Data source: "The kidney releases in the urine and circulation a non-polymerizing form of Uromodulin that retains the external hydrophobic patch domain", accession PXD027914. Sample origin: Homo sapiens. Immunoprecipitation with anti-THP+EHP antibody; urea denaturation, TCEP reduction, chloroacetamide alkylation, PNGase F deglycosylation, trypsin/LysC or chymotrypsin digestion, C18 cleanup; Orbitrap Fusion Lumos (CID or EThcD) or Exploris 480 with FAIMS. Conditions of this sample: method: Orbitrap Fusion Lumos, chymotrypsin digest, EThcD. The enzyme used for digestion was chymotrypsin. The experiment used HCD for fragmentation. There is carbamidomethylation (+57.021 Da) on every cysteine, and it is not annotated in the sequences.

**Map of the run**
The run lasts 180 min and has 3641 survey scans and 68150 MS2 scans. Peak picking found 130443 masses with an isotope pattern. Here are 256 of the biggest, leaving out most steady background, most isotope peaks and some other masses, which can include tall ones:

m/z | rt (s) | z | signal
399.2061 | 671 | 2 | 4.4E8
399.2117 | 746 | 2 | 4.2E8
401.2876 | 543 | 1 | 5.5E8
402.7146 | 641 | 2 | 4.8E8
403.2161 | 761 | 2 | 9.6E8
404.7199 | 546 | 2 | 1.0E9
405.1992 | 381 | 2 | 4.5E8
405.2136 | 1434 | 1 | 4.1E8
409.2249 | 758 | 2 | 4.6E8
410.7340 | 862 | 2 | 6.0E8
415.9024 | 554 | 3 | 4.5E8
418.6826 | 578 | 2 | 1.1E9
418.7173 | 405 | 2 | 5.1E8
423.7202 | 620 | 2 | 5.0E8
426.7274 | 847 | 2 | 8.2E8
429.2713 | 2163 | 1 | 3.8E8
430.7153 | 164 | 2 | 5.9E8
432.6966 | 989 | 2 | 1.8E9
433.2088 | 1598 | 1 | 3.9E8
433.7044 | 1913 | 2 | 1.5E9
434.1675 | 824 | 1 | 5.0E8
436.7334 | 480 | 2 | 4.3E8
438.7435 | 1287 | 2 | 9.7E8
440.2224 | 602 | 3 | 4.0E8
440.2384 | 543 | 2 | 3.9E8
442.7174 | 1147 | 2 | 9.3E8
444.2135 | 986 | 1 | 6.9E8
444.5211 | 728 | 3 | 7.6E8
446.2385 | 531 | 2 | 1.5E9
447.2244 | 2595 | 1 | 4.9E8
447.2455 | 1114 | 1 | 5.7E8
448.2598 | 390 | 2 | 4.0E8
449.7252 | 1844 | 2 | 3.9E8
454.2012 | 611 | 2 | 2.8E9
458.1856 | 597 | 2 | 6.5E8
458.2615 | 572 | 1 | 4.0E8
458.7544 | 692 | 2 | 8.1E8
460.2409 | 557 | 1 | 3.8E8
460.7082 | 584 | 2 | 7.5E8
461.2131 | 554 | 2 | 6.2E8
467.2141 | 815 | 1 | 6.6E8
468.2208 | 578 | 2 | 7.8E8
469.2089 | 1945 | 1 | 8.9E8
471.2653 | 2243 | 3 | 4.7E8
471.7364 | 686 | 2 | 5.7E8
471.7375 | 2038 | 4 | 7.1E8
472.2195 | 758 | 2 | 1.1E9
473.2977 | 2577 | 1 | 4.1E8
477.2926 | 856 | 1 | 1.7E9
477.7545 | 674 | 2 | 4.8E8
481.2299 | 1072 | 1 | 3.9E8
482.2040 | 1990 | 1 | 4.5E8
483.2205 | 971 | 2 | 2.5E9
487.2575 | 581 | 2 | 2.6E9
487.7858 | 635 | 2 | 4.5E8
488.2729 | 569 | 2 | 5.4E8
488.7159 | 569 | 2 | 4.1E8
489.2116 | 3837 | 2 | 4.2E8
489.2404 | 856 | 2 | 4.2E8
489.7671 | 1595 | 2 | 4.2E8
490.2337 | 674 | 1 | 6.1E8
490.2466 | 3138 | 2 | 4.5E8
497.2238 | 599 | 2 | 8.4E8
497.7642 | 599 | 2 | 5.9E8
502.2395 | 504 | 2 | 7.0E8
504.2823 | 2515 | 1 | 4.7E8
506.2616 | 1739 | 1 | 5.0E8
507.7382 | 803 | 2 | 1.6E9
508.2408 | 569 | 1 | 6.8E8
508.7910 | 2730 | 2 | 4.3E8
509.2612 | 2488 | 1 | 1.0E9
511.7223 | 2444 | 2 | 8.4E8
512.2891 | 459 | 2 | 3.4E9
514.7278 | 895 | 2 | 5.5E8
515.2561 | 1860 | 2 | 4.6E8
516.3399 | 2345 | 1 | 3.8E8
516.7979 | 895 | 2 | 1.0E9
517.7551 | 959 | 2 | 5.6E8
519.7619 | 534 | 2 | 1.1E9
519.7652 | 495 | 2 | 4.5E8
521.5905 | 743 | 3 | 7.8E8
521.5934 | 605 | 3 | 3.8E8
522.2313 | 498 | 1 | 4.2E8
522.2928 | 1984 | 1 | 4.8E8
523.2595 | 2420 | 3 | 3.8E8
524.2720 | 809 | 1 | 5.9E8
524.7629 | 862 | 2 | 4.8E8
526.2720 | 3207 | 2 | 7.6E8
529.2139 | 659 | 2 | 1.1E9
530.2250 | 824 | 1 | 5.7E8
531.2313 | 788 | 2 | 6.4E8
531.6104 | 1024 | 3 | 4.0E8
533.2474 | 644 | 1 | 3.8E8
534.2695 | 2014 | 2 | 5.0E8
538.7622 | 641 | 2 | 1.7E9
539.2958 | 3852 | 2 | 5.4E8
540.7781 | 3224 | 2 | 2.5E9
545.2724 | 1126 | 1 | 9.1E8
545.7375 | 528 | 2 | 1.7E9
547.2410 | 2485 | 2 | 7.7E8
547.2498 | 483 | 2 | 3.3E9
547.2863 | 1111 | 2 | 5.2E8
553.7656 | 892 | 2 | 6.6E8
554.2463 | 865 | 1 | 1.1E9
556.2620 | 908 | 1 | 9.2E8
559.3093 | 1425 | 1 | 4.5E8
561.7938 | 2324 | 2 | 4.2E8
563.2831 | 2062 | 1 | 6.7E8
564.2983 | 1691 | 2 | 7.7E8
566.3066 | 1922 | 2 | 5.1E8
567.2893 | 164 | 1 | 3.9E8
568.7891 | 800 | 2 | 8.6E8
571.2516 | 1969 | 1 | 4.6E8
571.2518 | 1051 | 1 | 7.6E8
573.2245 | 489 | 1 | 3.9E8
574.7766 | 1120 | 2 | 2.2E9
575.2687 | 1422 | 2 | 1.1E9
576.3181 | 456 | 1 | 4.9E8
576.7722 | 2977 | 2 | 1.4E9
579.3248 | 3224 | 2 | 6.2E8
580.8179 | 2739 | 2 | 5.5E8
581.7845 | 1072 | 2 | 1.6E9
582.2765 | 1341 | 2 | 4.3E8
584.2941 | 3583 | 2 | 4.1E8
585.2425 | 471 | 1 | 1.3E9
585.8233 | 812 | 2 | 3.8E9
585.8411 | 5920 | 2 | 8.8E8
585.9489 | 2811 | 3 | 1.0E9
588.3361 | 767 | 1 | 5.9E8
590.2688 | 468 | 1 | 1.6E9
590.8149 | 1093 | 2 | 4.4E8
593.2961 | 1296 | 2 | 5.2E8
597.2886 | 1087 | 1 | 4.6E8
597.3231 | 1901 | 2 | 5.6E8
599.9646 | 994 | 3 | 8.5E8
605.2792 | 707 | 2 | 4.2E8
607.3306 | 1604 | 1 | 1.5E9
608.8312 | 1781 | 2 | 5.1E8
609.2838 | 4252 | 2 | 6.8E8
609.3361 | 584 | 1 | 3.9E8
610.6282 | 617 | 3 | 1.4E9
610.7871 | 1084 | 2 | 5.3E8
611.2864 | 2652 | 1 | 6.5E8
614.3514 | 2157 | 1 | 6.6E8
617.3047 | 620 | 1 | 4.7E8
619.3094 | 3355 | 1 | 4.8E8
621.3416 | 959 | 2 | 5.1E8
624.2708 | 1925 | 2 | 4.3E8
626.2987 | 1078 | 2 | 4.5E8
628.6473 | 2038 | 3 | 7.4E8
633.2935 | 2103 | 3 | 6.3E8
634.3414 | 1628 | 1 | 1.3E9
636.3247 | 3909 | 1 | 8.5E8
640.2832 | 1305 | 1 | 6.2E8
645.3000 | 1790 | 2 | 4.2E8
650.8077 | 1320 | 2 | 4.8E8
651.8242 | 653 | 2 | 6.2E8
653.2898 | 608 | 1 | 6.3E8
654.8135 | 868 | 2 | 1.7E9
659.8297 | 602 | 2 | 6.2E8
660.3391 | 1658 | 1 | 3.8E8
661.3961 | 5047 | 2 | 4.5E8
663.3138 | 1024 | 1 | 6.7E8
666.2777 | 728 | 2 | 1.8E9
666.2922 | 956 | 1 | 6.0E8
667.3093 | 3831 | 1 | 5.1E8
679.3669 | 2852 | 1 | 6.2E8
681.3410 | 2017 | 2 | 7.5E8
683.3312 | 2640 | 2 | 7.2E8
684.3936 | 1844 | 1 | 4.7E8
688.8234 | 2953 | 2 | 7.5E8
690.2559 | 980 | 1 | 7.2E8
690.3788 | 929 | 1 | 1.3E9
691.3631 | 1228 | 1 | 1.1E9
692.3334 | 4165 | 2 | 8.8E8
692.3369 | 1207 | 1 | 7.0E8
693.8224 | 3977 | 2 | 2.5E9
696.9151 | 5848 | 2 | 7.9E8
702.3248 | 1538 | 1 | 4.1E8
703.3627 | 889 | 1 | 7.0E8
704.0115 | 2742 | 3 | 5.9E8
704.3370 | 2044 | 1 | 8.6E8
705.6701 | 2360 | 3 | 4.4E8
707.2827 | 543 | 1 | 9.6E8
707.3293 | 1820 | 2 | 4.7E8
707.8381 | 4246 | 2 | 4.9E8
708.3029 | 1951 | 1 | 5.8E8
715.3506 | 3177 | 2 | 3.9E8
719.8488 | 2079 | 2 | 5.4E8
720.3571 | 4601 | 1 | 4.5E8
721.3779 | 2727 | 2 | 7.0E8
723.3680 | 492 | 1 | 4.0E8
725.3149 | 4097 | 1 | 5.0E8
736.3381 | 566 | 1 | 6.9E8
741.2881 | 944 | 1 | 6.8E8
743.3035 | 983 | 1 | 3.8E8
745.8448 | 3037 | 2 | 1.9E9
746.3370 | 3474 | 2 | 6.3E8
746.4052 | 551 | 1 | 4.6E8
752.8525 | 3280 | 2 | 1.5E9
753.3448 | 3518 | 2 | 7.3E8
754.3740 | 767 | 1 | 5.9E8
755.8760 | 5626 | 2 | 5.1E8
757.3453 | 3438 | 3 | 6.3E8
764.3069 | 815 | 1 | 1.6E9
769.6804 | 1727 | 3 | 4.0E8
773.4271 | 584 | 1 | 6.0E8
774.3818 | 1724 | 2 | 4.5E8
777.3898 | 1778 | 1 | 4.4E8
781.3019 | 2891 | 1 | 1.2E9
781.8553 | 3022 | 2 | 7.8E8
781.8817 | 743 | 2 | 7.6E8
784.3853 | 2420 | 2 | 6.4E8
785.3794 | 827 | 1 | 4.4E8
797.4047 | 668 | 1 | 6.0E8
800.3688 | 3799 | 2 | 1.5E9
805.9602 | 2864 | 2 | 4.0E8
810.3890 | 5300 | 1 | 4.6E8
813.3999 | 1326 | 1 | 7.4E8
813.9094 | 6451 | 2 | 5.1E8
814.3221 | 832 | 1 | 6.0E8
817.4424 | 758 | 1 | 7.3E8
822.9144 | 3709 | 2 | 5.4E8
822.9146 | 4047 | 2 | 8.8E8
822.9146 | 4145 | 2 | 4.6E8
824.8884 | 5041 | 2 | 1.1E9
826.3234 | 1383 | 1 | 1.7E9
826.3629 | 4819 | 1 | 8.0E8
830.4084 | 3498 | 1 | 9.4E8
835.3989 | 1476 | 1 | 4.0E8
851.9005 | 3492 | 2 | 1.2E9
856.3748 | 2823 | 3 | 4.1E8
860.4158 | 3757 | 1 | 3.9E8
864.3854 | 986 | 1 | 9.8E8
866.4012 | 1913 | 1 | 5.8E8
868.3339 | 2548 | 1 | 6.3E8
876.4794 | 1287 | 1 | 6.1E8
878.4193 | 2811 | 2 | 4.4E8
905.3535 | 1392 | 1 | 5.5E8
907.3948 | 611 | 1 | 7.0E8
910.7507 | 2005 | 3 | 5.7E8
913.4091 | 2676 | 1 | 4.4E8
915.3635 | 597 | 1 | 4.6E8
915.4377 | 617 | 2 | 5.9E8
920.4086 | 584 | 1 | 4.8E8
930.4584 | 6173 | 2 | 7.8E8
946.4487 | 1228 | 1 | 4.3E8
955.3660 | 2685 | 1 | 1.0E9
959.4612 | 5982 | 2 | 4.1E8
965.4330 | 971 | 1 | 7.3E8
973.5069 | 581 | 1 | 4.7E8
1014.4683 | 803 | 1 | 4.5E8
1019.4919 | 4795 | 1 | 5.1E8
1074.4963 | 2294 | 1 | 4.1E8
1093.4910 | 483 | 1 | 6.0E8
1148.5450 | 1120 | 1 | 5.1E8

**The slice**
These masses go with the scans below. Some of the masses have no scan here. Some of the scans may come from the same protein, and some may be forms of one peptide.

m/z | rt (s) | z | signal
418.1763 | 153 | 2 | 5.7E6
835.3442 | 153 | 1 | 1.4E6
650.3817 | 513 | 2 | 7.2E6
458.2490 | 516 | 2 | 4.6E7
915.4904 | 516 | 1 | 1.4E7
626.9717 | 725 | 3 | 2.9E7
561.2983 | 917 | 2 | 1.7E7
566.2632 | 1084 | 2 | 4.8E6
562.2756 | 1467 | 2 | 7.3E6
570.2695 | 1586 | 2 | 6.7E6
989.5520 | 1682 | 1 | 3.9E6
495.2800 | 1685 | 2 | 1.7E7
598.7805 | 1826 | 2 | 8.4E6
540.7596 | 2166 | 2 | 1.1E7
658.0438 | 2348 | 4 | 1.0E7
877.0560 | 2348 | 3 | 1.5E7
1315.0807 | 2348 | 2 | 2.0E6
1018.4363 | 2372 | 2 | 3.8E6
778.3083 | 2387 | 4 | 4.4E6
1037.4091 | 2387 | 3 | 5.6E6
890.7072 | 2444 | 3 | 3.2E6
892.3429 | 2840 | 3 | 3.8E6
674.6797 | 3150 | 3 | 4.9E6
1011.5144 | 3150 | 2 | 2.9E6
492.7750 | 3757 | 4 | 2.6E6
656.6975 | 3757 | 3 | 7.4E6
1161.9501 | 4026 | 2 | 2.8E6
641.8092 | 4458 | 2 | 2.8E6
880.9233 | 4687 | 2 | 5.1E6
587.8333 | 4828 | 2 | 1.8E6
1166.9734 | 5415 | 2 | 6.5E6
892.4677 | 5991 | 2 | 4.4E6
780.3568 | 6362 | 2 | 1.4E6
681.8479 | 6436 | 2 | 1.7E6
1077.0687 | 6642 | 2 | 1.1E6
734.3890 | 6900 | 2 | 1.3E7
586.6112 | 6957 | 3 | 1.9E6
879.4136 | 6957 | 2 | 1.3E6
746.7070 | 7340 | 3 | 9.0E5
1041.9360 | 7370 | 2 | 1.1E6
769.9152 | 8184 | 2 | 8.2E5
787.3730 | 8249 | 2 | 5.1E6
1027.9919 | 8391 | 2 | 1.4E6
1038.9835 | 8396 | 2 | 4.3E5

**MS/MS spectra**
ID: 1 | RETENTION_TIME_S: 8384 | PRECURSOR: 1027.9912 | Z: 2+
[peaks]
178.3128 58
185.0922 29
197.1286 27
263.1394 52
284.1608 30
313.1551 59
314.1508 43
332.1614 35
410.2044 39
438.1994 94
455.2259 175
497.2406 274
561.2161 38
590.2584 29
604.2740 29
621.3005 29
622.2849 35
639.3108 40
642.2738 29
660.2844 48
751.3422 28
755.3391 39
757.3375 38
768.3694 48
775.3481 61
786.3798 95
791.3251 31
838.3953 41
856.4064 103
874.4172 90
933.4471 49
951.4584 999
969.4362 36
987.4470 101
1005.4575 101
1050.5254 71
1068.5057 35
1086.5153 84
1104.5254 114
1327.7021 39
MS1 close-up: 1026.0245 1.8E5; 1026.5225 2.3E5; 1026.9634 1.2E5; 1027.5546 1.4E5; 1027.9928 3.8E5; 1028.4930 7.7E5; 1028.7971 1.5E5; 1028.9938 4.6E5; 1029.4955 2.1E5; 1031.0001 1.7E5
Labelled peaks:
951.46	y9
497.24	y4
455.23	int(PVSGN)
1104.53	b10
856.41	b8-H2O
1005.46	b9
987.45	b9-H2O
874.42	b8
1086.52	b10-H2O
1050.53	y10
775.35	b7
313.16	y2
933.45	y9-H2O
314.15	int(PSF-H2O)
755.34	y7
757.34	b7-H2O
332.16	int(PSF)
284.16	b3-H2O
185.09	int(PS)
197.13	b2-H2O
Hits:
1) TLSTQEDVMVPVSGNPSFF [90%]

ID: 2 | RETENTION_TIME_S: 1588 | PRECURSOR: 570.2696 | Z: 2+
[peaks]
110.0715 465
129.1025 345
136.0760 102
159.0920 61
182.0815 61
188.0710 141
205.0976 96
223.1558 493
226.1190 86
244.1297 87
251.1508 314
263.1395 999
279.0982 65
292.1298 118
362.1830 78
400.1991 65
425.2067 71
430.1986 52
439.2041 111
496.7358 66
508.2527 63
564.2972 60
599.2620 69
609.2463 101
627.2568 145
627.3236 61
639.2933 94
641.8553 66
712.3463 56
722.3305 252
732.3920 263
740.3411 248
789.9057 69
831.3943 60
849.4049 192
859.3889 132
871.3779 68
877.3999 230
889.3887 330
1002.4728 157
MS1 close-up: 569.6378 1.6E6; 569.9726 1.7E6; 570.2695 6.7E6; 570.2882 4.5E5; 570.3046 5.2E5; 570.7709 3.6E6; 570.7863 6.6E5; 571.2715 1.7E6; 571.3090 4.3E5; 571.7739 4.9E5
Labelled peaks:
263.14	y2
223.16	a2
110.07	imm H
889.39	y7
251.15	b2
722.33	b6-H2O
740.34	b6
877.40	b7
849.40	a7
1002.47	y8
859.39	b7-H2O
439.20	b7^2
639.29	b5
362.18	b3-H2O
871.38	y7-H2O
400.20	y3
508.25	b4
712.35	a6
430.20	b7-H2O^2
Hits:
1) HIEQMTHPF [99%]

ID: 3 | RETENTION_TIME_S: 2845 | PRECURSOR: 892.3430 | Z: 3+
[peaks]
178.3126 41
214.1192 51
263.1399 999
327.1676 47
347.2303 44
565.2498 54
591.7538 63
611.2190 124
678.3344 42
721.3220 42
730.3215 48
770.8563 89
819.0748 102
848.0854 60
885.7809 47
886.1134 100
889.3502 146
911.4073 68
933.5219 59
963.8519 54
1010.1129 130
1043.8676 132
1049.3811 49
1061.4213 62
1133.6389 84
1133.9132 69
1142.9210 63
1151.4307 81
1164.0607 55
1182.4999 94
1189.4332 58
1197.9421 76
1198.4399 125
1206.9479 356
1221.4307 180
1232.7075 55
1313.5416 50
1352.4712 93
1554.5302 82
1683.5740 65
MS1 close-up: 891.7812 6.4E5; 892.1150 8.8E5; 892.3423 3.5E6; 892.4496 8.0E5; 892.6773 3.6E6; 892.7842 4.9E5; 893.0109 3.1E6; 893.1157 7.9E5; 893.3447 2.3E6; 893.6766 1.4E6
Labelled peaks:
263.14	y2
1206.95	b20^2
1221.43	b10
889.35	b7
1043.87	b17^2
1198.44	b20-NH3^2
611.22	b10^2
1352.47	b11
1554.53	b13
1197.94	b20-H2O^2
1133.91	b19-H2O^2
1683.57	b14
1142.92	b19^2
963.85	b16^2
1049.38	b8
327.17	int(PTQ)
Hits:
1) LCDRDNDCGDMSDEKDCPTQPF [90%]

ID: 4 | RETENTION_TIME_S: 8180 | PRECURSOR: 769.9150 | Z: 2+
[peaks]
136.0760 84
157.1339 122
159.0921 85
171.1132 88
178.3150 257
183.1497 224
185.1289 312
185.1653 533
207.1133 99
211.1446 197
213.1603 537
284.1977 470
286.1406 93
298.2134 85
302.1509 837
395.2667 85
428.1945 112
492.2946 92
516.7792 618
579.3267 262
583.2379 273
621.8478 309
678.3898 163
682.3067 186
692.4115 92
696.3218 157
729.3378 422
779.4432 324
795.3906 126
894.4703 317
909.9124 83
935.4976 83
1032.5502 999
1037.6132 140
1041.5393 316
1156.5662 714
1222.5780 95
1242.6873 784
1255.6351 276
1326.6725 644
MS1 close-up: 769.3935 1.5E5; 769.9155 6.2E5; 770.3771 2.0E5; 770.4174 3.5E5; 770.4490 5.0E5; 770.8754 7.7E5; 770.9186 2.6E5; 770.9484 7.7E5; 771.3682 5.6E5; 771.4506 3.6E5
Labelled peaks:
1156.57	y10
1326.67	y12
213.16	b2
185.17	a2
284.20	b3
779.44	y7
894.47	y8
1041.54	y9
1255.64	y11
579.33	y5
286.14	int(AVD)
492.29	y4
692.41	y6
Hits:
1) IVAVDFDSISGRIF [99%]

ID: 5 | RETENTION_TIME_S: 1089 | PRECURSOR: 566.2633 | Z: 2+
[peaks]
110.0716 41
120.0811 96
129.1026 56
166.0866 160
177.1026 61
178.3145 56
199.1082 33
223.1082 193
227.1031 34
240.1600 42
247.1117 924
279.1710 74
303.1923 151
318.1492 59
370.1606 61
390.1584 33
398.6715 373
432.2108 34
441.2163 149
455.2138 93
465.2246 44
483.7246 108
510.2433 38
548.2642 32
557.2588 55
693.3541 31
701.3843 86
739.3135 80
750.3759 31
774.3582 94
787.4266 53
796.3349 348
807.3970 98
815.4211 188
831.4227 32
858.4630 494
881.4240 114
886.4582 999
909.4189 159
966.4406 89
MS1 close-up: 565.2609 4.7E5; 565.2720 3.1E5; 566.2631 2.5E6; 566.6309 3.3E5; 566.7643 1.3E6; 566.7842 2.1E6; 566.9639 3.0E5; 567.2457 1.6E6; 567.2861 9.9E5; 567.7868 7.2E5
Labelled peaks:
398.67	b7^2
796.33	b7
223.11	y2
166.09	y1
909.42	b8
881.42	a8
483.72	b9^2
120.08	imm F
455.21	b8^2
966.44	b9
739.31	b6
370.16	b6^2
557.26	prec-H2O^2
110.07	imm H
510.24	b4
390.16	b7-NH3^2
Hits:
1) HRTDNDGLGF [99%]

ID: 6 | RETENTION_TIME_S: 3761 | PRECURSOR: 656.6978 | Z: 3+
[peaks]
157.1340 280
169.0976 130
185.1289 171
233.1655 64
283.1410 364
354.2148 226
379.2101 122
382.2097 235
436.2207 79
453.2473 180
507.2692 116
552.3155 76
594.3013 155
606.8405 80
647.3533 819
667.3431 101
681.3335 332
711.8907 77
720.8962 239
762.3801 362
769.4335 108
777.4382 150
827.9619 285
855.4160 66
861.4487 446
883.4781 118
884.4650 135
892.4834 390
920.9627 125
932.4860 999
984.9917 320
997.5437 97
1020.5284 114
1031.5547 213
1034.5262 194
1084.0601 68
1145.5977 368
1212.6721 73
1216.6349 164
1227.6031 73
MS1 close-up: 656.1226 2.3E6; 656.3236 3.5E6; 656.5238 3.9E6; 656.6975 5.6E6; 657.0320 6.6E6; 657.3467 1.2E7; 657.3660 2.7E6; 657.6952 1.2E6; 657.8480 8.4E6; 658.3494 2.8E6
Labelled peaks:
892.48	y16^2
827.96	y15^2
157.13	a2
720.90	y13^2
185.13	b2
777.44	y14^2
884.47	y8
883.48	y16-H2O^2
769.43	y7
997.54	y9
606.84	y11^2
711.89	y13-H2O^2
1212.67	y11
Hits:
1) ALETIEVSKIDGSHRTVL [90%]
Apparently also in the isolation window: FIIQDRCPHTRDSTIQVVENGESSQGRF, charge 5, m/z 656.12; its peaks: y3 379.21, y4 507.27, y5 594.30, y6 681.33

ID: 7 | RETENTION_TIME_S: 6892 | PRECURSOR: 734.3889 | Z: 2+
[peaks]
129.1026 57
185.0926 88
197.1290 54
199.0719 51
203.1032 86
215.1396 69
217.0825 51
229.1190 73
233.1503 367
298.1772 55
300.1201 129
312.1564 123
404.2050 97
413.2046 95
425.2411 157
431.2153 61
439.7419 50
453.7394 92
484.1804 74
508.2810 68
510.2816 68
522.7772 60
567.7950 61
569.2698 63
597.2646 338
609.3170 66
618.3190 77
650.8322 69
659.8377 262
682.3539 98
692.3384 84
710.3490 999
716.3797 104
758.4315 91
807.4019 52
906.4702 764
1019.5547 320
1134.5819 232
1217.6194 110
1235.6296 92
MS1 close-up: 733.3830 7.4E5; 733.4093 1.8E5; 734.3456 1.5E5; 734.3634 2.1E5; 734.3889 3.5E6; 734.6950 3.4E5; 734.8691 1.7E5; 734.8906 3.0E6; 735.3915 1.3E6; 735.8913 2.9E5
Labelled peaks:
710.35	b7
906.47	b9
233.15	y2
597.26	b6
1019.55	b10
659.84	b13-H2O^2
1134.58	b11
425.24	int(PVIN(deam))
1217.62	b12-H2O
682.35	a7
404.21	b8^2
453.74	b9^2
1235.63	b12
758.43	y7
185.09	int(TT-H2O)
203.10	int(TT)
692.34	b7-H2O
618.32	b12^2
484.18	b5
229.12	int(IN(deam))
215.14	y2-H2O
510.28	b10^2
609.32	b12-H2O^2
569.27	a6
567.80	b11^2
431.22	y4-H2O
197.13	int(PV)
807.40	b8
199.07	int(N(deam)T-H2O)
217.08	int(N(deam)T)
Hits:
1) SDGSHLLPVIN(deam)TTL [99%]

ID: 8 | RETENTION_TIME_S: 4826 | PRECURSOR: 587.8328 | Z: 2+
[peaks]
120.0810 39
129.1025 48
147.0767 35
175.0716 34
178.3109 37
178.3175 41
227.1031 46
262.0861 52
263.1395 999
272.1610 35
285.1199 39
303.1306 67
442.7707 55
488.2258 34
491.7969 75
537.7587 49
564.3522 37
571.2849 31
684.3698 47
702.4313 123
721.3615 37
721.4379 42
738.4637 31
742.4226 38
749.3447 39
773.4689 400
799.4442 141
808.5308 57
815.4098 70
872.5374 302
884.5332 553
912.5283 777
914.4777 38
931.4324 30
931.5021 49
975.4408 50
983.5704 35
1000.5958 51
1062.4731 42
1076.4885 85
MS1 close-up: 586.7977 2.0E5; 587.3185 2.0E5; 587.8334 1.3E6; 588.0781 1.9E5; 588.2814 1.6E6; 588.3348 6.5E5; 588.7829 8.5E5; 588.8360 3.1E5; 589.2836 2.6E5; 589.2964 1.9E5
Labelled peaks:
263.14	y2
912.53	b9
884.53	a9
773.47	y7
872.54	y8
799.44	b8
702.43	y6
303.13	b3
1000.60	y9
285.12	b3-H2O
120.08	imm F
742.42	b7
983.57	y9-NH3
147.08	a2
175.07	b2
Hits:
1) SSQVAIRGIPF [99%]

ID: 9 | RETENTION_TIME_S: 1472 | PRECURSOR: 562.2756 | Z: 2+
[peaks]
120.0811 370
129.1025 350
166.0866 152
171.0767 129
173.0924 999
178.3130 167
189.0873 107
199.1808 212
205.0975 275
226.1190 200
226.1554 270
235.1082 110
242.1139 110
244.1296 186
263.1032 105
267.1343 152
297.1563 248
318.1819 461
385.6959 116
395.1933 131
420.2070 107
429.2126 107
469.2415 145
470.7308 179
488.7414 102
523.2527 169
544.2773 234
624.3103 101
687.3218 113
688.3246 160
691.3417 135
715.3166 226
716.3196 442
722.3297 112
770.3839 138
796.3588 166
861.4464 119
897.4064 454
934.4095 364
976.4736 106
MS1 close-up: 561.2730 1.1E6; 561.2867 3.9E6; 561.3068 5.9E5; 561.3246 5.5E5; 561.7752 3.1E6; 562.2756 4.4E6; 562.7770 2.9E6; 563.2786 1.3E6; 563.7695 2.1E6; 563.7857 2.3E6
Labelled peaks:
120.08	imm F
244.13	b4-NH3^2
470.73	b8-H2O^2
166.09	y1
267.13	y2
770.38	b6
861.45	y7
385.70	b6^2
235.11	a2
429.21	b7^2
420.21	b7-H2O^2
976.47	y8
263.10	b2
488.74	y8^2
Hits:
1) FDKIEHSTF [99%]

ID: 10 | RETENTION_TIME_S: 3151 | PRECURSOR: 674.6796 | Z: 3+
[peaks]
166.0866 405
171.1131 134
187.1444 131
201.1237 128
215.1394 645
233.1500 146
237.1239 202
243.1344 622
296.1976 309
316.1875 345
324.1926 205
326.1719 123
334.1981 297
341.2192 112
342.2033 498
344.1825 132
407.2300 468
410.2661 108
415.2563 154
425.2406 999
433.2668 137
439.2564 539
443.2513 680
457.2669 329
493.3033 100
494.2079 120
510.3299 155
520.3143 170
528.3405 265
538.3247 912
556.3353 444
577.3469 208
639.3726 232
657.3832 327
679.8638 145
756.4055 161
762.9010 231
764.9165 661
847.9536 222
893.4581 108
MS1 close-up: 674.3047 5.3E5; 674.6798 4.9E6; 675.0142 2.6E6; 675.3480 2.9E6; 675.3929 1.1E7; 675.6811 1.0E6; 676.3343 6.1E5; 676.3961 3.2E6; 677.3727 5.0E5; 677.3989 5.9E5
Labelled peaks:
764.92	b15^2
166.09	y1
577.35	b6
237.12	y2
756.41	b15-NH3^2
171.11	b2
494.21	y4
341.22	b4
893.46	b17^2
Hits:
1) GIVAVHPSKQPNSVNPCAF [90%]

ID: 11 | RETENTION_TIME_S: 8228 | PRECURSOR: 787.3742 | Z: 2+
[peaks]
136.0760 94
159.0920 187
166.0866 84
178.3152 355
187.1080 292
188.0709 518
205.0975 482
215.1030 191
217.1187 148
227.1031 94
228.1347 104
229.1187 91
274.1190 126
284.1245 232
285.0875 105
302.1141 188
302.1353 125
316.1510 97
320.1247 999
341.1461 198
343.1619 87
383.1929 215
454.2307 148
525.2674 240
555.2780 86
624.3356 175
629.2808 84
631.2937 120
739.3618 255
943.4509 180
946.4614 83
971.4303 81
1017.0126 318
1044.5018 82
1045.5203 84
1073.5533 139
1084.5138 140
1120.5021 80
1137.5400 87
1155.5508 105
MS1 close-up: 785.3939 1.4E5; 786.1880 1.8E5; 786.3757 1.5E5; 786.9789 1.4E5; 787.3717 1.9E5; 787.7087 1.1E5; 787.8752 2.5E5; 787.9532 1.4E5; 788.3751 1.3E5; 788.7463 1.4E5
Labelled peaks:
320.12	y2
205.10	y1
187.11	a2
525.27	int(PENLA)
284.12	b3-H2O
383.19	b4-H2O
341.15	int(PEN)
215.10	b2
302.11	y2-H2O
159.09	imm W
943.45	y8
624.34	int(PENLAV)
454.23	int(PENL)
1084.51	b10
302.14	b3
631.29	b6
1155.55	b11
228.13	int(NL)
316.15	int(SVE)
227.10	int(PE)
229.12	int(VE)
1137.54	b11-H2O
1044.50	y9
971.43	b9
Hits:
1) N(deam)VSVETPENLAVDW [98%]

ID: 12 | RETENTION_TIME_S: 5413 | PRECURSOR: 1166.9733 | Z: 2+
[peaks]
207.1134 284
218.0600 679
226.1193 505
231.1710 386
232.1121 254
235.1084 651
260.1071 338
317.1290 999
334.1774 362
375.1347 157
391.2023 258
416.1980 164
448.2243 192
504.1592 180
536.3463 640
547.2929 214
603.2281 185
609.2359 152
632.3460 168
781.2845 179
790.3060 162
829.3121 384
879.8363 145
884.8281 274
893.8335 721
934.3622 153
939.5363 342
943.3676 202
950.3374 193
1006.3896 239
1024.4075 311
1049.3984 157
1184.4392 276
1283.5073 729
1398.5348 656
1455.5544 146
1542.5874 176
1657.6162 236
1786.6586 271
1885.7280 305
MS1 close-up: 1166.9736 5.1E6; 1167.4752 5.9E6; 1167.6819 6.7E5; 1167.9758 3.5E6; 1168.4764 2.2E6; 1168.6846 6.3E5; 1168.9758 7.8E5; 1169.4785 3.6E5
Labelled peaks:
317.13	int(VGC)
1283.51	b11
893.83	b16^2
218.06	int(GC)
1398.53	b12
235.11	b2
231.17	y2
829.31	b15^2
334.18	b3
260.11	int(VC)
1024.41	b9
1885.73	b17
207.11	a2
1184.44	b10
884.83	b16-H2O^2
1786.66	b16
391.20	y3
232.11	int(VC-CO)
1006.39	b9-H2O
1657.62	b15
547.29	y5
943.37	b17^2
448.22	y4
781.28	b7
1542.59	b14
416.20	int(VGCV)
375.13	int(VCD)
934.36	b17-H2O^2
609.24	b5
1455.55	b13
Hits:
1) SFVCDGDKDCVDGSDEVGCVL [99%]

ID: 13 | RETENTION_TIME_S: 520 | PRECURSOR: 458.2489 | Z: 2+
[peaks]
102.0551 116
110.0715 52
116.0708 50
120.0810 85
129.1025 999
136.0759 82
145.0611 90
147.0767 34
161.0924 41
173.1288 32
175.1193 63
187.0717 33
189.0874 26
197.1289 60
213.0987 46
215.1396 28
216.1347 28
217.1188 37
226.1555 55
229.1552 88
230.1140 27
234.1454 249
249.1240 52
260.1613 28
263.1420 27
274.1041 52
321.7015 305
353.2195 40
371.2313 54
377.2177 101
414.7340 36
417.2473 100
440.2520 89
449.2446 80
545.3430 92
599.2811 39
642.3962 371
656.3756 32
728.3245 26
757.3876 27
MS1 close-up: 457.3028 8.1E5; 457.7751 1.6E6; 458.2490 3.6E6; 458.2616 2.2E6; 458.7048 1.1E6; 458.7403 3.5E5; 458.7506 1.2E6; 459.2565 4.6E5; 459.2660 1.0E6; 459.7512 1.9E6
Labelled peaks:
642.40	y5
321.70	y5^2
102.06	imm E
377.22	y6-H2O^2
417.25	y3
545.34	y4
145.06	b2
449.24	prec-H2O^2
175.12	y1
371.23	int(KLE)
274.10	b3
353.22	int(KLE-H2O)
414.73	y7^2
Hits:
1) SGEPKLER [99%]

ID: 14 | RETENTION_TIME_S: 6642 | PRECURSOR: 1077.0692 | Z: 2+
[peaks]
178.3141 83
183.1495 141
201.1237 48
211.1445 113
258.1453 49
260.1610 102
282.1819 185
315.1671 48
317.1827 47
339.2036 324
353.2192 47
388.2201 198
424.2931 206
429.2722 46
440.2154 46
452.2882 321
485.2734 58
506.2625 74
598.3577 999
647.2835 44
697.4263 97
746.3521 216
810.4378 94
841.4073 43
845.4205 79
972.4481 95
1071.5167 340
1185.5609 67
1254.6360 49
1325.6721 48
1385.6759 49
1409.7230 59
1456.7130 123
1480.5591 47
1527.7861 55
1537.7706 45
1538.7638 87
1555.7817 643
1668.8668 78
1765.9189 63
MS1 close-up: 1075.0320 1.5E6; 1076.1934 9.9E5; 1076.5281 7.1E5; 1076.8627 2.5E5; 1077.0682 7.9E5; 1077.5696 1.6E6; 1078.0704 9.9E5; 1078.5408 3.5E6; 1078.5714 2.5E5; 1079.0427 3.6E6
Labelled peaks:
598.36	y6
1555.78	b15
339.20	int(PIAG)
452.29	int(PIAGI)
388.22	y4
282.18	int(PIA)
183.15	int(PI-CO)
1456.71	b14
211.14	int(PI)
260.16	y2
697.43	y7
810.44	b8
1538.76	b15-NH3
1668.87	y16
1765.92	b17
485.27	b5
1527.79	a15
1254.64	b12
258.15	b3
201.12	int(IS)
315.17	int(SLN)
1325.67	b13
317.18	y3
353.22	b4-H2O
440.22	int(NPEV)
1537.77	b15-H2O
Hits:
1) GISLNPEVKSNDAMVPIAGIQ [99%]

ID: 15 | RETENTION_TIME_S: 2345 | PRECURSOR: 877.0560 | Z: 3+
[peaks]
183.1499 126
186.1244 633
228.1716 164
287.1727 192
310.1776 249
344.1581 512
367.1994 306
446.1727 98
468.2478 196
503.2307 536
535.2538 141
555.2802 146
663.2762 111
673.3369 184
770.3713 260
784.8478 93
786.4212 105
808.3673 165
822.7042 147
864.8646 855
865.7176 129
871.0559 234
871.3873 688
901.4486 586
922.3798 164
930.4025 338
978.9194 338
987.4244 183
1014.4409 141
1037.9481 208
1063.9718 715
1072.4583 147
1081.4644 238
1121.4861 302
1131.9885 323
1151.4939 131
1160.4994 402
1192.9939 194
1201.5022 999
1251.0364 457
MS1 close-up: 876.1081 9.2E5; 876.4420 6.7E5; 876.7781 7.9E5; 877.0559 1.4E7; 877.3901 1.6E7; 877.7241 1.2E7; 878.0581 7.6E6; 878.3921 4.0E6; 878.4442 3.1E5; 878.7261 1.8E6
Labelled peaks:
1201.50	y21^2
864.86	y15^2
1063.97	y19^2
871.39	prec-NH3^3
186.12	int(GK)
901.45	b8
503.23	b4
1251.04	y22^2
1160.50	b21^2
978.92	y17^2
930.40	b16^2
1131.99	b20^2
367.20	y3
1121.49	y20^2
770.37	y7
310.18	y2
1081.46	b19^2
871.06	prec-H2O^3
1037.95	b18^2
468.25	y4
1192.99	y21-NH3^2
287.17	int(TGK)
673.34	b6
987.42	b17^2
808.37	b14^2
228.17	b2
922.38	y16^2
1072.46	b19-H2O^2
555.28	y5
1014.44	y9
1151.49	b21-H2O^2
786.42	b7
446.17	int(CDGI)
784.85	y14^2
Hits:
1) KVCDGILDCPGREDEN(deam)NTSTGKY [98%]

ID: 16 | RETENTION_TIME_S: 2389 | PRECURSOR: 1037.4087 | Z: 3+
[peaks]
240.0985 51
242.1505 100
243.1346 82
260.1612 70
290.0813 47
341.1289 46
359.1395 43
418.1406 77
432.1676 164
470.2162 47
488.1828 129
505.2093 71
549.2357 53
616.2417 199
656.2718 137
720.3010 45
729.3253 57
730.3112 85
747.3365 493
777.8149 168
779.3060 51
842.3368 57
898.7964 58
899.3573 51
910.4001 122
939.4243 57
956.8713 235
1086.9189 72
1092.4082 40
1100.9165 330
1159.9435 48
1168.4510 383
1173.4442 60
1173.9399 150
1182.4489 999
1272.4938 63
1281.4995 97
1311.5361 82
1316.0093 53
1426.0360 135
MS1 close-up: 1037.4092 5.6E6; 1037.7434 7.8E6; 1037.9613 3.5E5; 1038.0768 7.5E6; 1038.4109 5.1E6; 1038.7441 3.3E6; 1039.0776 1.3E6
Labelled peaks:
1182.45	b19^2
747.34	y6
1100.92	b18^2
956.87	b16^2
616.24	int(PTCEQ)
777.81	b13^2
432.17	b3
1173.94	b19-NH3^2
656.27	b10^2
1426.04	b23^2
488.18	int(PTCE)
910.40	y7
242.15	y2-H2O
1281.50	b21^2
730.31	y6-NH3
1311.54	b10
243.13	y2-NH3
418.14	int(CEQ)
260.16	y2
1272.49	b21-H2O^2
1173.44	b19-H2O^2
729.33	y6-H2O
842.34	b14^2
939.42	b7
549.24	y4
899.36	b15^2
470.22	b7^2
290.08	int(CE)
341.13	int(PTC-H2O)
720.30	b12^2
359.14	int(PTC)
1092.41	b18-NH3^2
Hits:
1) RCDHVRDCPDGADENDCQYPTCEQL [99%]

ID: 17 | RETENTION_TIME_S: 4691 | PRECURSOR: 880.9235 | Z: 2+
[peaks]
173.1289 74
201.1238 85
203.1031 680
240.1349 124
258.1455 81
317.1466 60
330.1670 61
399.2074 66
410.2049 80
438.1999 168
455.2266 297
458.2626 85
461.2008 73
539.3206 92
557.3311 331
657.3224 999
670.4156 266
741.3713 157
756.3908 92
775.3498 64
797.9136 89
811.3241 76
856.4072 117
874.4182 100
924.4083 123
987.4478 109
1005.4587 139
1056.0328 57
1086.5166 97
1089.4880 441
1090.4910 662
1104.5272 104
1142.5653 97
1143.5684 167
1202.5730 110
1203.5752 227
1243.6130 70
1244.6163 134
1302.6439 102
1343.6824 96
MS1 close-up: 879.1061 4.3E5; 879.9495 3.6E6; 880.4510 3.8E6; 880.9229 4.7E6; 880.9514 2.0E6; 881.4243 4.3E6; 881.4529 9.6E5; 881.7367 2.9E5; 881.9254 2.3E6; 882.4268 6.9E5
Relative to scan 1, this peptide measures about 294.14 Da lighter. The peaks in common include that scan's b7, b8, b9 and b10. Shifted by that mass: that scan's y4 to 203.10 (y2 here), y7 to 461.20 (y5 here), y9 to 657.32 (y7 here), y10 to 756.39 (y8 here).
Labelled peaks:
657.32	y7
203.10	y2
455.23	int(PVSGN)
1005.46	b9
856.41	b8-H2O
987.45	b9-H2O
1104.53	b10
874.42	b8
1086.52	b10-H2O
756.39	y8
461.20	y5
775.35	b7
317.15	y3
Hits:
1) TLSTQEDVMVPVSGNPS [90%]

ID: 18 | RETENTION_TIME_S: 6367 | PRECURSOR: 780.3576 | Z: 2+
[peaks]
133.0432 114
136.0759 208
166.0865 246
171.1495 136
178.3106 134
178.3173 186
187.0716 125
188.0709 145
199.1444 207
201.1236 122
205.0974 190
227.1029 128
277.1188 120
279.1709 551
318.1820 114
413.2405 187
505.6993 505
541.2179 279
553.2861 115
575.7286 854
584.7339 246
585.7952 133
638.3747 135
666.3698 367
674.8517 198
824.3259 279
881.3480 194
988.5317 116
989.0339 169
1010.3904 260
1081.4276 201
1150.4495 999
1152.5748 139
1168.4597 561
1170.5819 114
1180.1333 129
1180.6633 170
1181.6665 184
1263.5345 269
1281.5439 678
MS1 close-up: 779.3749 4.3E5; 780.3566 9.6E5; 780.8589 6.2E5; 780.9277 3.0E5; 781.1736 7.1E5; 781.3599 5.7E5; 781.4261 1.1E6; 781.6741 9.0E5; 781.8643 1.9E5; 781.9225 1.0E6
Labelled peaks:
1150.45	b11-H2O
575.73	b11-H2O^2
1281.54	b12
1168.46	b11
279.17	y2
505.70	b9^2
541.22	b10^2
824.33	b7
1263.53	b12-H2O
1010.39	b9
584.73	b11^2
166.09	y1
1081.43	b10
881.35	b8
205.10	int(FG)
187.07	int(AN(deam))
201.12	int(SI)
133.04	a1
Hits:
1) CKAN(deam)DSFGEASIIF [90%]

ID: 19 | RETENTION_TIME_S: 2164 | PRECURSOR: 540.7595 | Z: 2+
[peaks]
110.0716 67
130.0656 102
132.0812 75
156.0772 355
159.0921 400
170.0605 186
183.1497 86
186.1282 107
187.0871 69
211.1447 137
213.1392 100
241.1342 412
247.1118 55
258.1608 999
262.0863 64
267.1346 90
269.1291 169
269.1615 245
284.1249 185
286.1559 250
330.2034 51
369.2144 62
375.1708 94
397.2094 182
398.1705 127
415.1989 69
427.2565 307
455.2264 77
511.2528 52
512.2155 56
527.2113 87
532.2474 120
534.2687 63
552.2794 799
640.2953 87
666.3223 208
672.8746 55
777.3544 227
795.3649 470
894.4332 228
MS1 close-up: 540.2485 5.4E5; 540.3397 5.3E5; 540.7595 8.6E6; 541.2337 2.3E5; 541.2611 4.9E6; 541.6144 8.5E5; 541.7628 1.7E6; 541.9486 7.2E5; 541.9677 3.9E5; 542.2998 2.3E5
Labelled peaks:
258.16	a2
552.28	y5
795.36	y7
159.09	imm W
156.08	y1
286.16	b2
269.16	y2
894.43	y8
777.35	y7-H2O
666.32	y6
284.12	int(PGE)
397.21	int(PGEI)
398.17	int(ENPG)
532.25	prec-NH3^2
455.23	y4
415.20	b3
110.07	imm H
534.27	y5-H2O
512.22	b4-NH3
Hits:
1) WVENPGEIH [99%]

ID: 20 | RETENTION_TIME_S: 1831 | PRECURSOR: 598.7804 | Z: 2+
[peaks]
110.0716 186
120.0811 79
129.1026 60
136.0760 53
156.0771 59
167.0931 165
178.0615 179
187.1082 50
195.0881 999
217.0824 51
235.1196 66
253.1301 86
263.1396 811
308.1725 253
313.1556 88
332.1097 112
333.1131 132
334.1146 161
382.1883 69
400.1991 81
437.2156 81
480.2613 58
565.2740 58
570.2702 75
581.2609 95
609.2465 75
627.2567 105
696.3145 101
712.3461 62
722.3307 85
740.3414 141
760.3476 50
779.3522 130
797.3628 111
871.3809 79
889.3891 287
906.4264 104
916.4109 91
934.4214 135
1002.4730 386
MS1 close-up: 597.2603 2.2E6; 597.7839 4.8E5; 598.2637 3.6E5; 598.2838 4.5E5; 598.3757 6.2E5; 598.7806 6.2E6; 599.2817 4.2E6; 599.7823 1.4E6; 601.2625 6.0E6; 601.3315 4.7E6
Against scan 2, the neutral mass is about 57.02 Da heavier. Recurring here: scan 2's y2, y3, y7 and y8. Shifted by that mass: that scan's b2 to 308.17 (b3 here), b4 to 565.27 (b5 here), b5 to 696.31 (b6 here), b6 to 797.36 (b7 here), b7 to 934.42 (b8 here).
Labelled peaks:
195.09	b2
263.14	y2
1002.47	y8
889.39	y7
308.17	b3
110.07	imm H
167.09	a2
934.42	b8
779.35	b7-H2O
797.36	b7
906.43	a8
696.31	b6
916.41	b8-H2O
437.22	b4
400.20	y3
871.38	y7-H2O
120.08	imm F
570.27	y9^2
382.19	y3-H2O
235.12	int(HP)
565.27	b5
760.35	y6
Hits:
1) GHIEQMTHPF [99%]

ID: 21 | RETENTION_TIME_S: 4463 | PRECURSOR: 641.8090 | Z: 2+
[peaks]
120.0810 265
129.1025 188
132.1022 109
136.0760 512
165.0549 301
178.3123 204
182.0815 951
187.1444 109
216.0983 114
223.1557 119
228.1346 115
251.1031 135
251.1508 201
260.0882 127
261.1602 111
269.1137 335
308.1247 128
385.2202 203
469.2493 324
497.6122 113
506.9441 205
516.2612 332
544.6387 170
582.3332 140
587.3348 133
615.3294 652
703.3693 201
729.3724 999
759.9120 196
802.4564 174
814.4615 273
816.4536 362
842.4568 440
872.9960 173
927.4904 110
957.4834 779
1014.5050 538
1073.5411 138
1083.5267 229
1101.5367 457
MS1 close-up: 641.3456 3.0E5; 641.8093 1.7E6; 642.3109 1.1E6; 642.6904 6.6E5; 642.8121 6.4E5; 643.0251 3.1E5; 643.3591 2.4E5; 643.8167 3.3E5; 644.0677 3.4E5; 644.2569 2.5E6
Labelled peaks:
729.37	b6
182.08	y1
957.48	b8
615.33	b5
1014.51	b9
136.08	imm Y
1101.54	b10
842.46	b7
269.11	y2
516.26	b4
814.46	a7
1083.53	b10-H2O
385.22	b3
1073.54	a10
251.10	y2-H2O
587.33	a5
308.12	y3-H2O
260.09	int(DGS)
228.13	int(NL)
Hits:
1) RIDMVNLDGSY [99%]

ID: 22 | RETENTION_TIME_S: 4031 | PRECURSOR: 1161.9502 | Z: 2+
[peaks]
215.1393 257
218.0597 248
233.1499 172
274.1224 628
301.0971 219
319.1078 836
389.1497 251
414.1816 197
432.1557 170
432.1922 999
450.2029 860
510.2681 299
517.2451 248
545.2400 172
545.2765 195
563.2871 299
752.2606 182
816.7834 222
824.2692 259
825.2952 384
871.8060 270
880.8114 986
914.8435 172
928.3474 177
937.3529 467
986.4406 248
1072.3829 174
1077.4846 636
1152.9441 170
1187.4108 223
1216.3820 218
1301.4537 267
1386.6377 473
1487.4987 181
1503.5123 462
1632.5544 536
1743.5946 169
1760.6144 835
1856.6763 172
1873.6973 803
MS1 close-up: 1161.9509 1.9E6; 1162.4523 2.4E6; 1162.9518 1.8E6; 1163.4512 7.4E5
Labelled peaks:
432.19	y4-H2O
880.81	b15^2
450.20	y4
319.11	int(CGT)
1760.61	b15
1873.70	b16
274.12	b2
1632.55	b14
937.35	b16^2
1503.51	b13
563.29	y5
871.81	b15-H2O^2
1301.45	b11
215.14	y2-H2O
389.15	b3
517.25	a5
218.06	int(CG)
1187.41	b10
816.78	b14^2
301.10	int(CGT-H2O)
545.28	y5-H2O
752.26	b13^2
928.35	b16-H2O^2
1072.38	b9
545.24	b5
233.15	y2
1856.68	b16-NH3
432.16	int(CDGV)
1152.94	prec-H2O^2
1743.59	b15-NH3
Hits:
1) LCDGVDDCHDNSDEQLCGTL [99%]

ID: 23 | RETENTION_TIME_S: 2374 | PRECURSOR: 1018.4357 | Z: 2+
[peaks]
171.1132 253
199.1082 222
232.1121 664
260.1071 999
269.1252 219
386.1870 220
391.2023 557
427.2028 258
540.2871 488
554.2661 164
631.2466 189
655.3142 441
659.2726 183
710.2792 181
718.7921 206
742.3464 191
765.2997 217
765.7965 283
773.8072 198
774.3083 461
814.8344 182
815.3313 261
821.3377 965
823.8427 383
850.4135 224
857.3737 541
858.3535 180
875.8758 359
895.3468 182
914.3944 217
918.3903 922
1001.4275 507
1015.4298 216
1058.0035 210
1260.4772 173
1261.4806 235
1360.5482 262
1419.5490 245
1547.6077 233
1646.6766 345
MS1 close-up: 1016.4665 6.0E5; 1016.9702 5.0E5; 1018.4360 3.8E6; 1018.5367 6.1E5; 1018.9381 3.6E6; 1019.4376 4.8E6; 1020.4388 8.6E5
Labelled peaks:
391.20	y3
765.80	b14-NH3^2 M+1
815.33	b15-NH3^2 M+1
269.13	b3-H2O
765.30	b14-NH3^2
1015.43	b9
773.81	b14^2
814.83	b15-NH3^2
Hits:
1) ATNPCKDNNGGCEQVCVL [60%]
2) something else [40%]

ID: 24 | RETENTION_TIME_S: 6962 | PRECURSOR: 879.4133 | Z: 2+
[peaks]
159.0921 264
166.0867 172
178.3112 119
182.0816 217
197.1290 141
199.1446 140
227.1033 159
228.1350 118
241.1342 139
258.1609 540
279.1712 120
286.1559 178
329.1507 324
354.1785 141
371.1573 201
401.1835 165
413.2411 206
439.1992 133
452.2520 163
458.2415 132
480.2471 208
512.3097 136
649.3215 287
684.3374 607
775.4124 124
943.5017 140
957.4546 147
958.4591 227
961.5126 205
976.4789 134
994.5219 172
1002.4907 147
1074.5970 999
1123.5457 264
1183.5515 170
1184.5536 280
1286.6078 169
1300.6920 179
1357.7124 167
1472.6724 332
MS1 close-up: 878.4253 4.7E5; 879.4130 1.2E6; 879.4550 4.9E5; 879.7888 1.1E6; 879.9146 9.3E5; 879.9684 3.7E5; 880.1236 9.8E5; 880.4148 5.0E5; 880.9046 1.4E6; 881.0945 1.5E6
Labelled peaks:
258.16	a2
1472.67	y12
1123.55	y9
159.09	imm W
958.46	y8-H2O
286.16	b2
166.09	y1
1286.61	y10
401.18	b3
976.48	y8
Hits:
1) WVDAYFDKIEHSTF [90%]

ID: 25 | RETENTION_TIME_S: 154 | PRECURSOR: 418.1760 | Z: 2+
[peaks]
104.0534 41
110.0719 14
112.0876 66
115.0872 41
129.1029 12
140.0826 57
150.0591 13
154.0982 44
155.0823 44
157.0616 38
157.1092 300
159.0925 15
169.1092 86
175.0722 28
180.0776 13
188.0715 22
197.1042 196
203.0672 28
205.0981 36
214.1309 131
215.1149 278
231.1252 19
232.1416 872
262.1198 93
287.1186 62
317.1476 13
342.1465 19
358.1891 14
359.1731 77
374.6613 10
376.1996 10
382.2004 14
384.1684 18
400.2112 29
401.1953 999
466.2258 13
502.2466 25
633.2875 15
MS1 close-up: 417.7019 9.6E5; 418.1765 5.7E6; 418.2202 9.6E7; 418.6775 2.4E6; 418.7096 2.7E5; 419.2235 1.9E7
Labelled peaks:
287.12	y2
104.05	imm M
175.07	a2
203.07	b2
502.25	y4
633.29	y5
110.07	imm H
317.15	y5^2
150.06	y1
374.66	y6^2
Hits:
1) SDMSKHM [85%]
2) something else [15%]

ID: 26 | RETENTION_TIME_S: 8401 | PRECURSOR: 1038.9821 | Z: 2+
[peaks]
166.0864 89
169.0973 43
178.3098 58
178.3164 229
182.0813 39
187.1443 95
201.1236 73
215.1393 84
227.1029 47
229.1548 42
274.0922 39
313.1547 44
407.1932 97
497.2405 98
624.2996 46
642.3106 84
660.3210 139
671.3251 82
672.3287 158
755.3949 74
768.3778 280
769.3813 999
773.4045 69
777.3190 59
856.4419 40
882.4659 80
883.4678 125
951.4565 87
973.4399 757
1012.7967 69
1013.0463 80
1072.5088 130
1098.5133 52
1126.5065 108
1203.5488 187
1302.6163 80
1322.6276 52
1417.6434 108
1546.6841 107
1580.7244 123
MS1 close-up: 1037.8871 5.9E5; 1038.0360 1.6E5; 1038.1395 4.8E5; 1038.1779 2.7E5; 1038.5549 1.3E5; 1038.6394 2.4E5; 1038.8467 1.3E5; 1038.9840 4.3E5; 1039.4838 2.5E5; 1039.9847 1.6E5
Labelled peaks: no ion series assigned
Hits: none found

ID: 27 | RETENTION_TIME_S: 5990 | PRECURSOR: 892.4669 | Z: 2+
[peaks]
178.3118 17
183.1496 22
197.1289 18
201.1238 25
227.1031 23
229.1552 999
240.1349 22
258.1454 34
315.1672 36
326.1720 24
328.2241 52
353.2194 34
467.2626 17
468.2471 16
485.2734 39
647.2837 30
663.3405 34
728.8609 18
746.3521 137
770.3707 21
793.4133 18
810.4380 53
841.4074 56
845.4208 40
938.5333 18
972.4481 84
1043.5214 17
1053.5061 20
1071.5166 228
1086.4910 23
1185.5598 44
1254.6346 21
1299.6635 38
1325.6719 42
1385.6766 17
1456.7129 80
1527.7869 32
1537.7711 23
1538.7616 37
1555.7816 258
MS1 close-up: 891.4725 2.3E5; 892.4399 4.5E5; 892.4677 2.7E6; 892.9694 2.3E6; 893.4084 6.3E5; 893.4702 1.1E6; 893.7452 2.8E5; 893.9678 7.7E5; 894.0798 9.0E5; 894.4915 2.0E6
Compared with scan 14, this peptide measures about 369.20 Da lighter. Shared peaks include scan 14's b3, b5, b8, b12, b13, b14 and b15. Shifted by that mass: scan 14's y6 to 229.16 (y2 here), y7 to 328.22 (y3 here), y16 to 1299.66 (y12 here).
Labelled peaks:
229.16	y2
1555.78	b15
1456.71	b14
810.44	b8
328.22	y3
1325.67	b13
485.27	b5
1299.66	y12
1538.76	b15-NH3
315.17	int(SLN)
663.34	b13^2
258.15	b3
353.22	b4-H2O
1527.79	a15
201.12	int(IS)
326.17	int(PEV)
227.10	int(PE)
1537.77	b15-H2O
240.13	b3-H2O
1254.63	b12
728.86	b14^2
793.41	b8-NH3
938.53	b9
197.13	int(VP)
467.26	b5-H2O
468.25	b5-NH3
Hits:
1) GISLNPEVKSNDAMVPI [99%]

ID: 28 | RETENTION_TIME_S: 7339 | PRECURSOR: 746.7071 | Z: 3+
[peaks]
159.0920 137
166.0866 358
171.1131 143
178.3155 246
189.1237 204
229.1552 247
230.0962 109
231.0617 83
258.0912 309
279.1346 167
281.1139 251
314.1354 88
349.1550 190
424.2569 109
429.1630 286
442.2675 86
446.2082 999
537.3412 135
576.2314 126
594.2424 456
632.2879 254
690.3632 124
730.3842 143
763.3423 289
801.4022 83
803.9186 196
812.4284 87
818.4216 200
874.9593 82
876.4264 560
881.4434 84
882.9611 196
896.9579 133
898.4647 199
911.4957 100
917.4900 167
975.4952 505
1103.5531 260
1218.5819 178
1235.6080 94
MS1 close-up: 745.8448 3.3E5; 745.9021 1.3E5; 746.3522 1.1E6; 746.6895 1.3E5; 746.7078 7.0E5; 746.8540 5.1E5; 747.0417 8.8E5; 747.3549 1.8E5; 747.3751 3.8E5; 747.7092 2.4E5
Labelled peaks:
446.21	y4
876.43	b8
975.50	b9
258.09	int(PC)
763.34	b7
1103.55	b10
632.29	y5
189.12	y2
803.92	b14^2
349.16	y3
1218.58	b11
730.38	b13^2
171.11	y2-H2O
159.09	imm W
896.96	b15^2
230.10	int(PC-CO)
911.50	b9-CH4SO
812.43	b8-CH4SO
Hits:
1) DGSM(ox)RTVIVQDKIFWPCGL [99%]

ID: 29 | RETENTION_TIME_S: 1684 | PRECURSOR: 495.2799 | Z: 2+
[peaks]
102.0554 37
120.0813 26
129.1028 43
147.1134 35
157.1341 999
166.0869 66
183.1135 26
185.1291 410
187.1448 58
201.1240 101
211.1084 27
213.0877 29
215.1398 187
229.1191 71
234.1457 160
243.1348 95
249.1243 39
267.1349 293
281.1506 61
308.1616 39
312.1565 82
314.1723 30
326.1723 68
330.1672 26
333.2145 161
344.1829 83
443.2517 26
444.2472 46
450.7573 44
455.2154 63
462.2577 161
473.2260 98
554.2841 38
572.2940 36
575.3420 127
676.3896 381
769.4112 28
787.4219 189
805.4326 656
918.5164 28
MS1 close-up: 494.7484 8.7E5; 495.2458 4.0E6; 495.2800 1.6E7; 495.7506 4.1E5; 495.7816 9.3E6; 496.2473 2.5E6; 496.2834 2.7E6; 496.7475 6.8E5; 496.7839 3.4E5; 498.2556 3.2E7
Labelled peaks:
157.13	a2
805.43	y7
185.13	b2
676.39	y6
787.42	y7-H2O
215.14	int(TI)
462.26	y4
333.21	y3
234.15	y2
575.34	y5
201.12	int(EV-CO)
473.23	int(ETIE)
243.13	int(LE)
344.18	int(LET)
229.12	int(EV)
326.17	int(LET-H2O)
187.14	int(TI-CO)
444.25	y4-H2O
450.76	y8-H2O^2
129.10	y1-H2O
102.06	imm E
147.11	y1
314.17	b3
918.52	y8
211.11	int(EV-H2O)
443.25	int(TIEV)
Hits:
1) ALETIEVSK [99%]

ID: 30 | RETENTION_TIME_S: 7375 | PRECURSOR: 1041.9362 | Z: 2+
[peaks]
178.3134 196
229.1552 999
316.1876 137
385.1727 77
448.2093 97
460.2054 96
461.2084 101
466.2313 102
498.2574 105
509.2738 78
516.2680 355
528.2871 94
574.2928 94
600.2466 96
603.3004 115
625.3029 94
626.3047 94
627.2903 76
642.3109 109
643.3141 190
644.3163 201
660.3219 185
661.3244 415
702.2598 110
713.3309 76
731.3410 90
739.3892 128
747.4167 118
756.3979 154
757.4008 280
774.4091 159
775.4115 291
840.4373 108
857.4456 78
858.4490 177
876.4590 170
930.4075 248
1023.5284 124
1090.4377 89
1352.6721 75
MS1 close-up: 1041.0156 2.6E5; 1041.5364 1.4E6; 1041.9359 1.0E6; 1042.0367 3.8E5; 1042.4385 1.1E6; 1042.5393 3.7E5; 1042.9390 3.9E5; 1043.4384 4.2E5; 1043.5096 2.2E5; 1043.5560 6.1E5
Labelled peaks:
229.16	y2
930.41	y9
316.19	y3
600.25	b6-H2O
731.34	b7
1090.44	y10
713.33	b7-H2O
Hits:
1) SVVCDGIFDCPN(deam)GTDESPL [80%]
2) something else [20%]

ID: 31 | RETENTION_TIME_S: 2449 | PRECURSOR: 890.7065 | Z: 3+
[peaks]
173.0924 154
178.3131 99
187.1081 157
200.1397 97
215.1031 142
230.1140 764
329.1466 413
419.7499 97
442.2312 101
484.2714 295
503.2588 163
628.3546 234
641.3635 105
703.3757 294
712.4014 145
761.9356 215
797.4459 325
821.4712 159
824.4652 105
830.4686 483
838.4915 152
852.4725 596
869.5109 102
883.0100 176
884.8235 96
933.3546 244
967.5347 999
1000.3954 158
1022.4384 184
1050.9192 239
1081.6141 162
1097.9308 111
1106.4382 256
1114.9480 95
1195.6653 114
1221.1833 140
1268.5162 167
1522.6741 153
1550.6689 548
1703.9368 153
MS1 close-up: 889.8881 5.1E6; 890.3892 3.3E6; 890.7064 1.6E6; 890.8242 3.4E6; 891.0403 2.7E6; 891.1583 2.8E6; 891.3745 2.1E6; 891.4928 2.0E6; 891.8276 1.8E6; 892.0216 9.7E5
Labelled peaks:
329.15	b3
1106.44	y20-NH3^2
933.35	y8
1050.92	y19^2
1268.52	y11
1000.40	y18^2
187.11	a2
215.10	b2
442.23	b4
1114.95	y20^2
Hits:
1) DVNIQTGSNACNQPTHPNGDCSHF [90%]

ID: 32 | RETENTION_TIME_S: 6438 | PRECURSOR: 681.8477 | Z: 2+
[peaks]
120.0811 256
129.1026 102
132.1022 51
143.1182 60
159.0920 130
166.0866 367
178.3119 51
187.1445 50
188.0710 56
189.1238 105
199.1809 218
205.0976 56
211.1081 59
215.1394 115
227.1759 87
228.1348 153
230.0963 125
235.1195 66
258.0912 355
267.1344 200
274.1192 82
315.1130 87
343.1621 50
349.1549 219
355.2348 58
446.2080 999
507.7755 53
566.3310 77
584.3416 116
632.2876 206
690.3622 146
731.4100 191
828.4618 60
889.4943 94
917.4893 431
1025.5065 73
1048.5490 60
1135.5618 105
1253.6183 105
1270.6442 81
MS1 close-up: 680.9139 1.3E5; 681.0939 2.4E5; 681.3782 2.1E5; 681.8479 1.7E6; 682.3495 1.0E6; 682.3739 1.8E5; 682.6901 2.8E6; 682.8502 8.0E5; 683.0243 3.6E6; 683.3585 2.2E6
Compared with scan 28, this peptide measures about 875.42 Da lighter. Recurring here: that scan's y2, y3, y4 and y5. Moved by the same mass: that scan's b10 to 228.13 (b2 here), b11 to 343.16 (b3 here).
Labelled peaks:
446.21	y4
917.49	b7
258.09	int(PC)
120.08	imm F
349.15	y3
632.29	y5
731.41	b6
228.13	b2
159.09	imm W
230.10	int(PC-CO)
584.34	b5
1135.56	y9
189.12	y2
889.49	a7
315.11	int(PCG)
566.33	b5-H2O
211.11	b2-NH3
507.78	b8^2
132.10	y1
343.16	b3
Hits:
1) VQDKIFWPCGL [99%]

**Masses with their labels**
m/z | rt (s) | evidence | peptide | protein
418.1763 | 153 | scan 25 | SDMSKHM | LRP2
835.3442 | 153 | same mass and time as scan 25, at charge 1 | SDMSKHM | LRP2
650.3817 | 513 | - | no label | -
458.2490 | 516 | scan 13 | SGEPKLER | LRP2
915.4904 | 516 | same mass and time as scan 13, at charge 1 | SGEPKLER | LRP2
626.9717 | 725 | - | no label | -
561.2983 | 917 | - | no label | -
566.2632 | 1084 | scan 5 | HRTDNDGLGF | LRP2
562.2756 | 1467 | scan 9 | FDKIEHSTF | LRP2
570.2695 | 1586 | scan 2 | HIEQMTHPF | LRP2
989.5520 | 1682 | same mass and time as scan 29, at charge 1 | ALETIEVSK | LRP2
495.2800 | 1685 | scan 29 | ALETIEVSK | LRP2
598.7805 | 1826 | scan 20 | GHIEQMTHPF | LRP2
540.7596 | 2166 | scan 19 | WVENPGEIH | LRP2
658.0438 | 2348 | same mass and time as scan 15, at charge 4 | KVCDGILDCPGREDEN(deam)NTSTGKY | LRP2
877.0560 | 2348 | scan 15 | KVCDGILDCPGREDEN(deam)NTSTGKY | LRP2
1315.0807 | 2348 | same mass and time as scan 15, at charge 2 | KVCDGILDCPGREDEN(deam)NTSTGKY | LRP2
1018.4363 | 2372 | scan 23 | ATNPCKDNNGGCEQVCVL (uncertain) | LRP2, if the peptide is right
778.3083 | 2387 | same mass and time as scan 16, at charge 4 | RCDHVRDCPDGADENDCQYPTCEQL | LRP2
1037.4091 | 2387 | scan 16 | RCDHVRDCPDGADENDCQYPTCEQL | LRP2
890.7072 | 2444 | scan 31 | DVNIQTGSNACNQPTHPNGDCSHF | LRP2
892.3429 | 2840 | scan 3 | LCDRDNDCGDMSDEKDCPTQPF | LRP2
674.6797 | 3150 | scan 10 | GIVAVHPSKQPNSVNPCAF | LRP2
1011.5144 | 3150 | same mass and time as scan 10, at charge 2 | GIVAVHPSKQPNSVNPCAF | LRP2
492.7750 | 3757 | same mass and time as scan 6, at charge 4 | ALETIEVSKIDGSHRTVL | LRP2
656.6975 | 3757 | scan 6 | ALETIEVSKIDGSHRTVL | LRP2
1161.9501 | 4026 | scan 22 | LCDGVDDCHDNSDEQLCGTL | LRP2
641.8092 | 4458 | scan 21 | RIDMVNLDGSY | LRP2
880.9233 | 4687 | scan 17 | TLSTQEDVMVPVSGNPS | LRP2
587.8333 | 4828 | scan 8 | SSQVAIRGIPF | LRP2
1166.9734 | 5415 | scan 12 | SFVCDGDKDCVDGSDEVGCVL | LRP2
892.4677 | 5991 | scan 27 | GISLNPEVKSNDAMVPI | LRP2
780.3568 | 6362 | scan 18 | CKAN(deam)DSFGEASIIF | LRP2
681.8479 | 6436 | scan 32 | VQDKIFWPCGL | LRP2
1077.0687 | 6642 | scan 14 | GISLNPEVKSNDAMVPIAGIQ | LRP2
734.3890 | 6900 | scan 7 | SDGSHLLPVIN(deam)TTL | LRP2
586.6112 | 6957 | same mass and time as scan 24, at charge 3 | WVDAYFDKIEHSTF | LRP2
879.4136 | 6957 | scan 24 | WVDAYFDKIEHSTF | LRP2
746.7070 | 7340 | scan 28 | DGSM(ox)RTVIVQDKIFWPCGL | LRP2
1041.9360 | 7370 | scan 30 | SVVCDGIFDCPN(deam)GTDESPL (uncertain) | LRP2, if the peptide is right
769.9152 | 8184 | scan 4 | IVAVDFDSISGRIF | LRP2
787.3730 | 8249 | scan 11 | N(deam)VSVETPENLAVDW | LRP2
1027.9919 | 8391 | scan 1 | TLSTQEDVMVPVSGNPSFF | LRP2
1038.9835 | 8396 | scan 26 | no label | -

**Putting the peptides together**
- Scans 1, 2, 3, 4, 5, 6, 7, 8, 9, 10, 11, 12, 13, 14, 15, 16, 17, 18, 19, 20, 21, 22, 24, 25, 27, 28, 29, 31 and 32: 29 peptides of Low-density lipoprotein receptor-related protein 2 (LRP2, P98164). These scans cover residues 126-150, 284-306, 385-398, 463-476, 490-500, 533-540, 678-687, 714-743, 758-764, 856-869, 886-899, 908-917, 964-987, 1044-1063, 1165-1185, 1289-1310, 1468-1481, 1529-1546, 1585-1603, 1688-1706, 1758-1778 and 1794-1802 of its 4655 residues. Scans 23 and 30 may belong here too.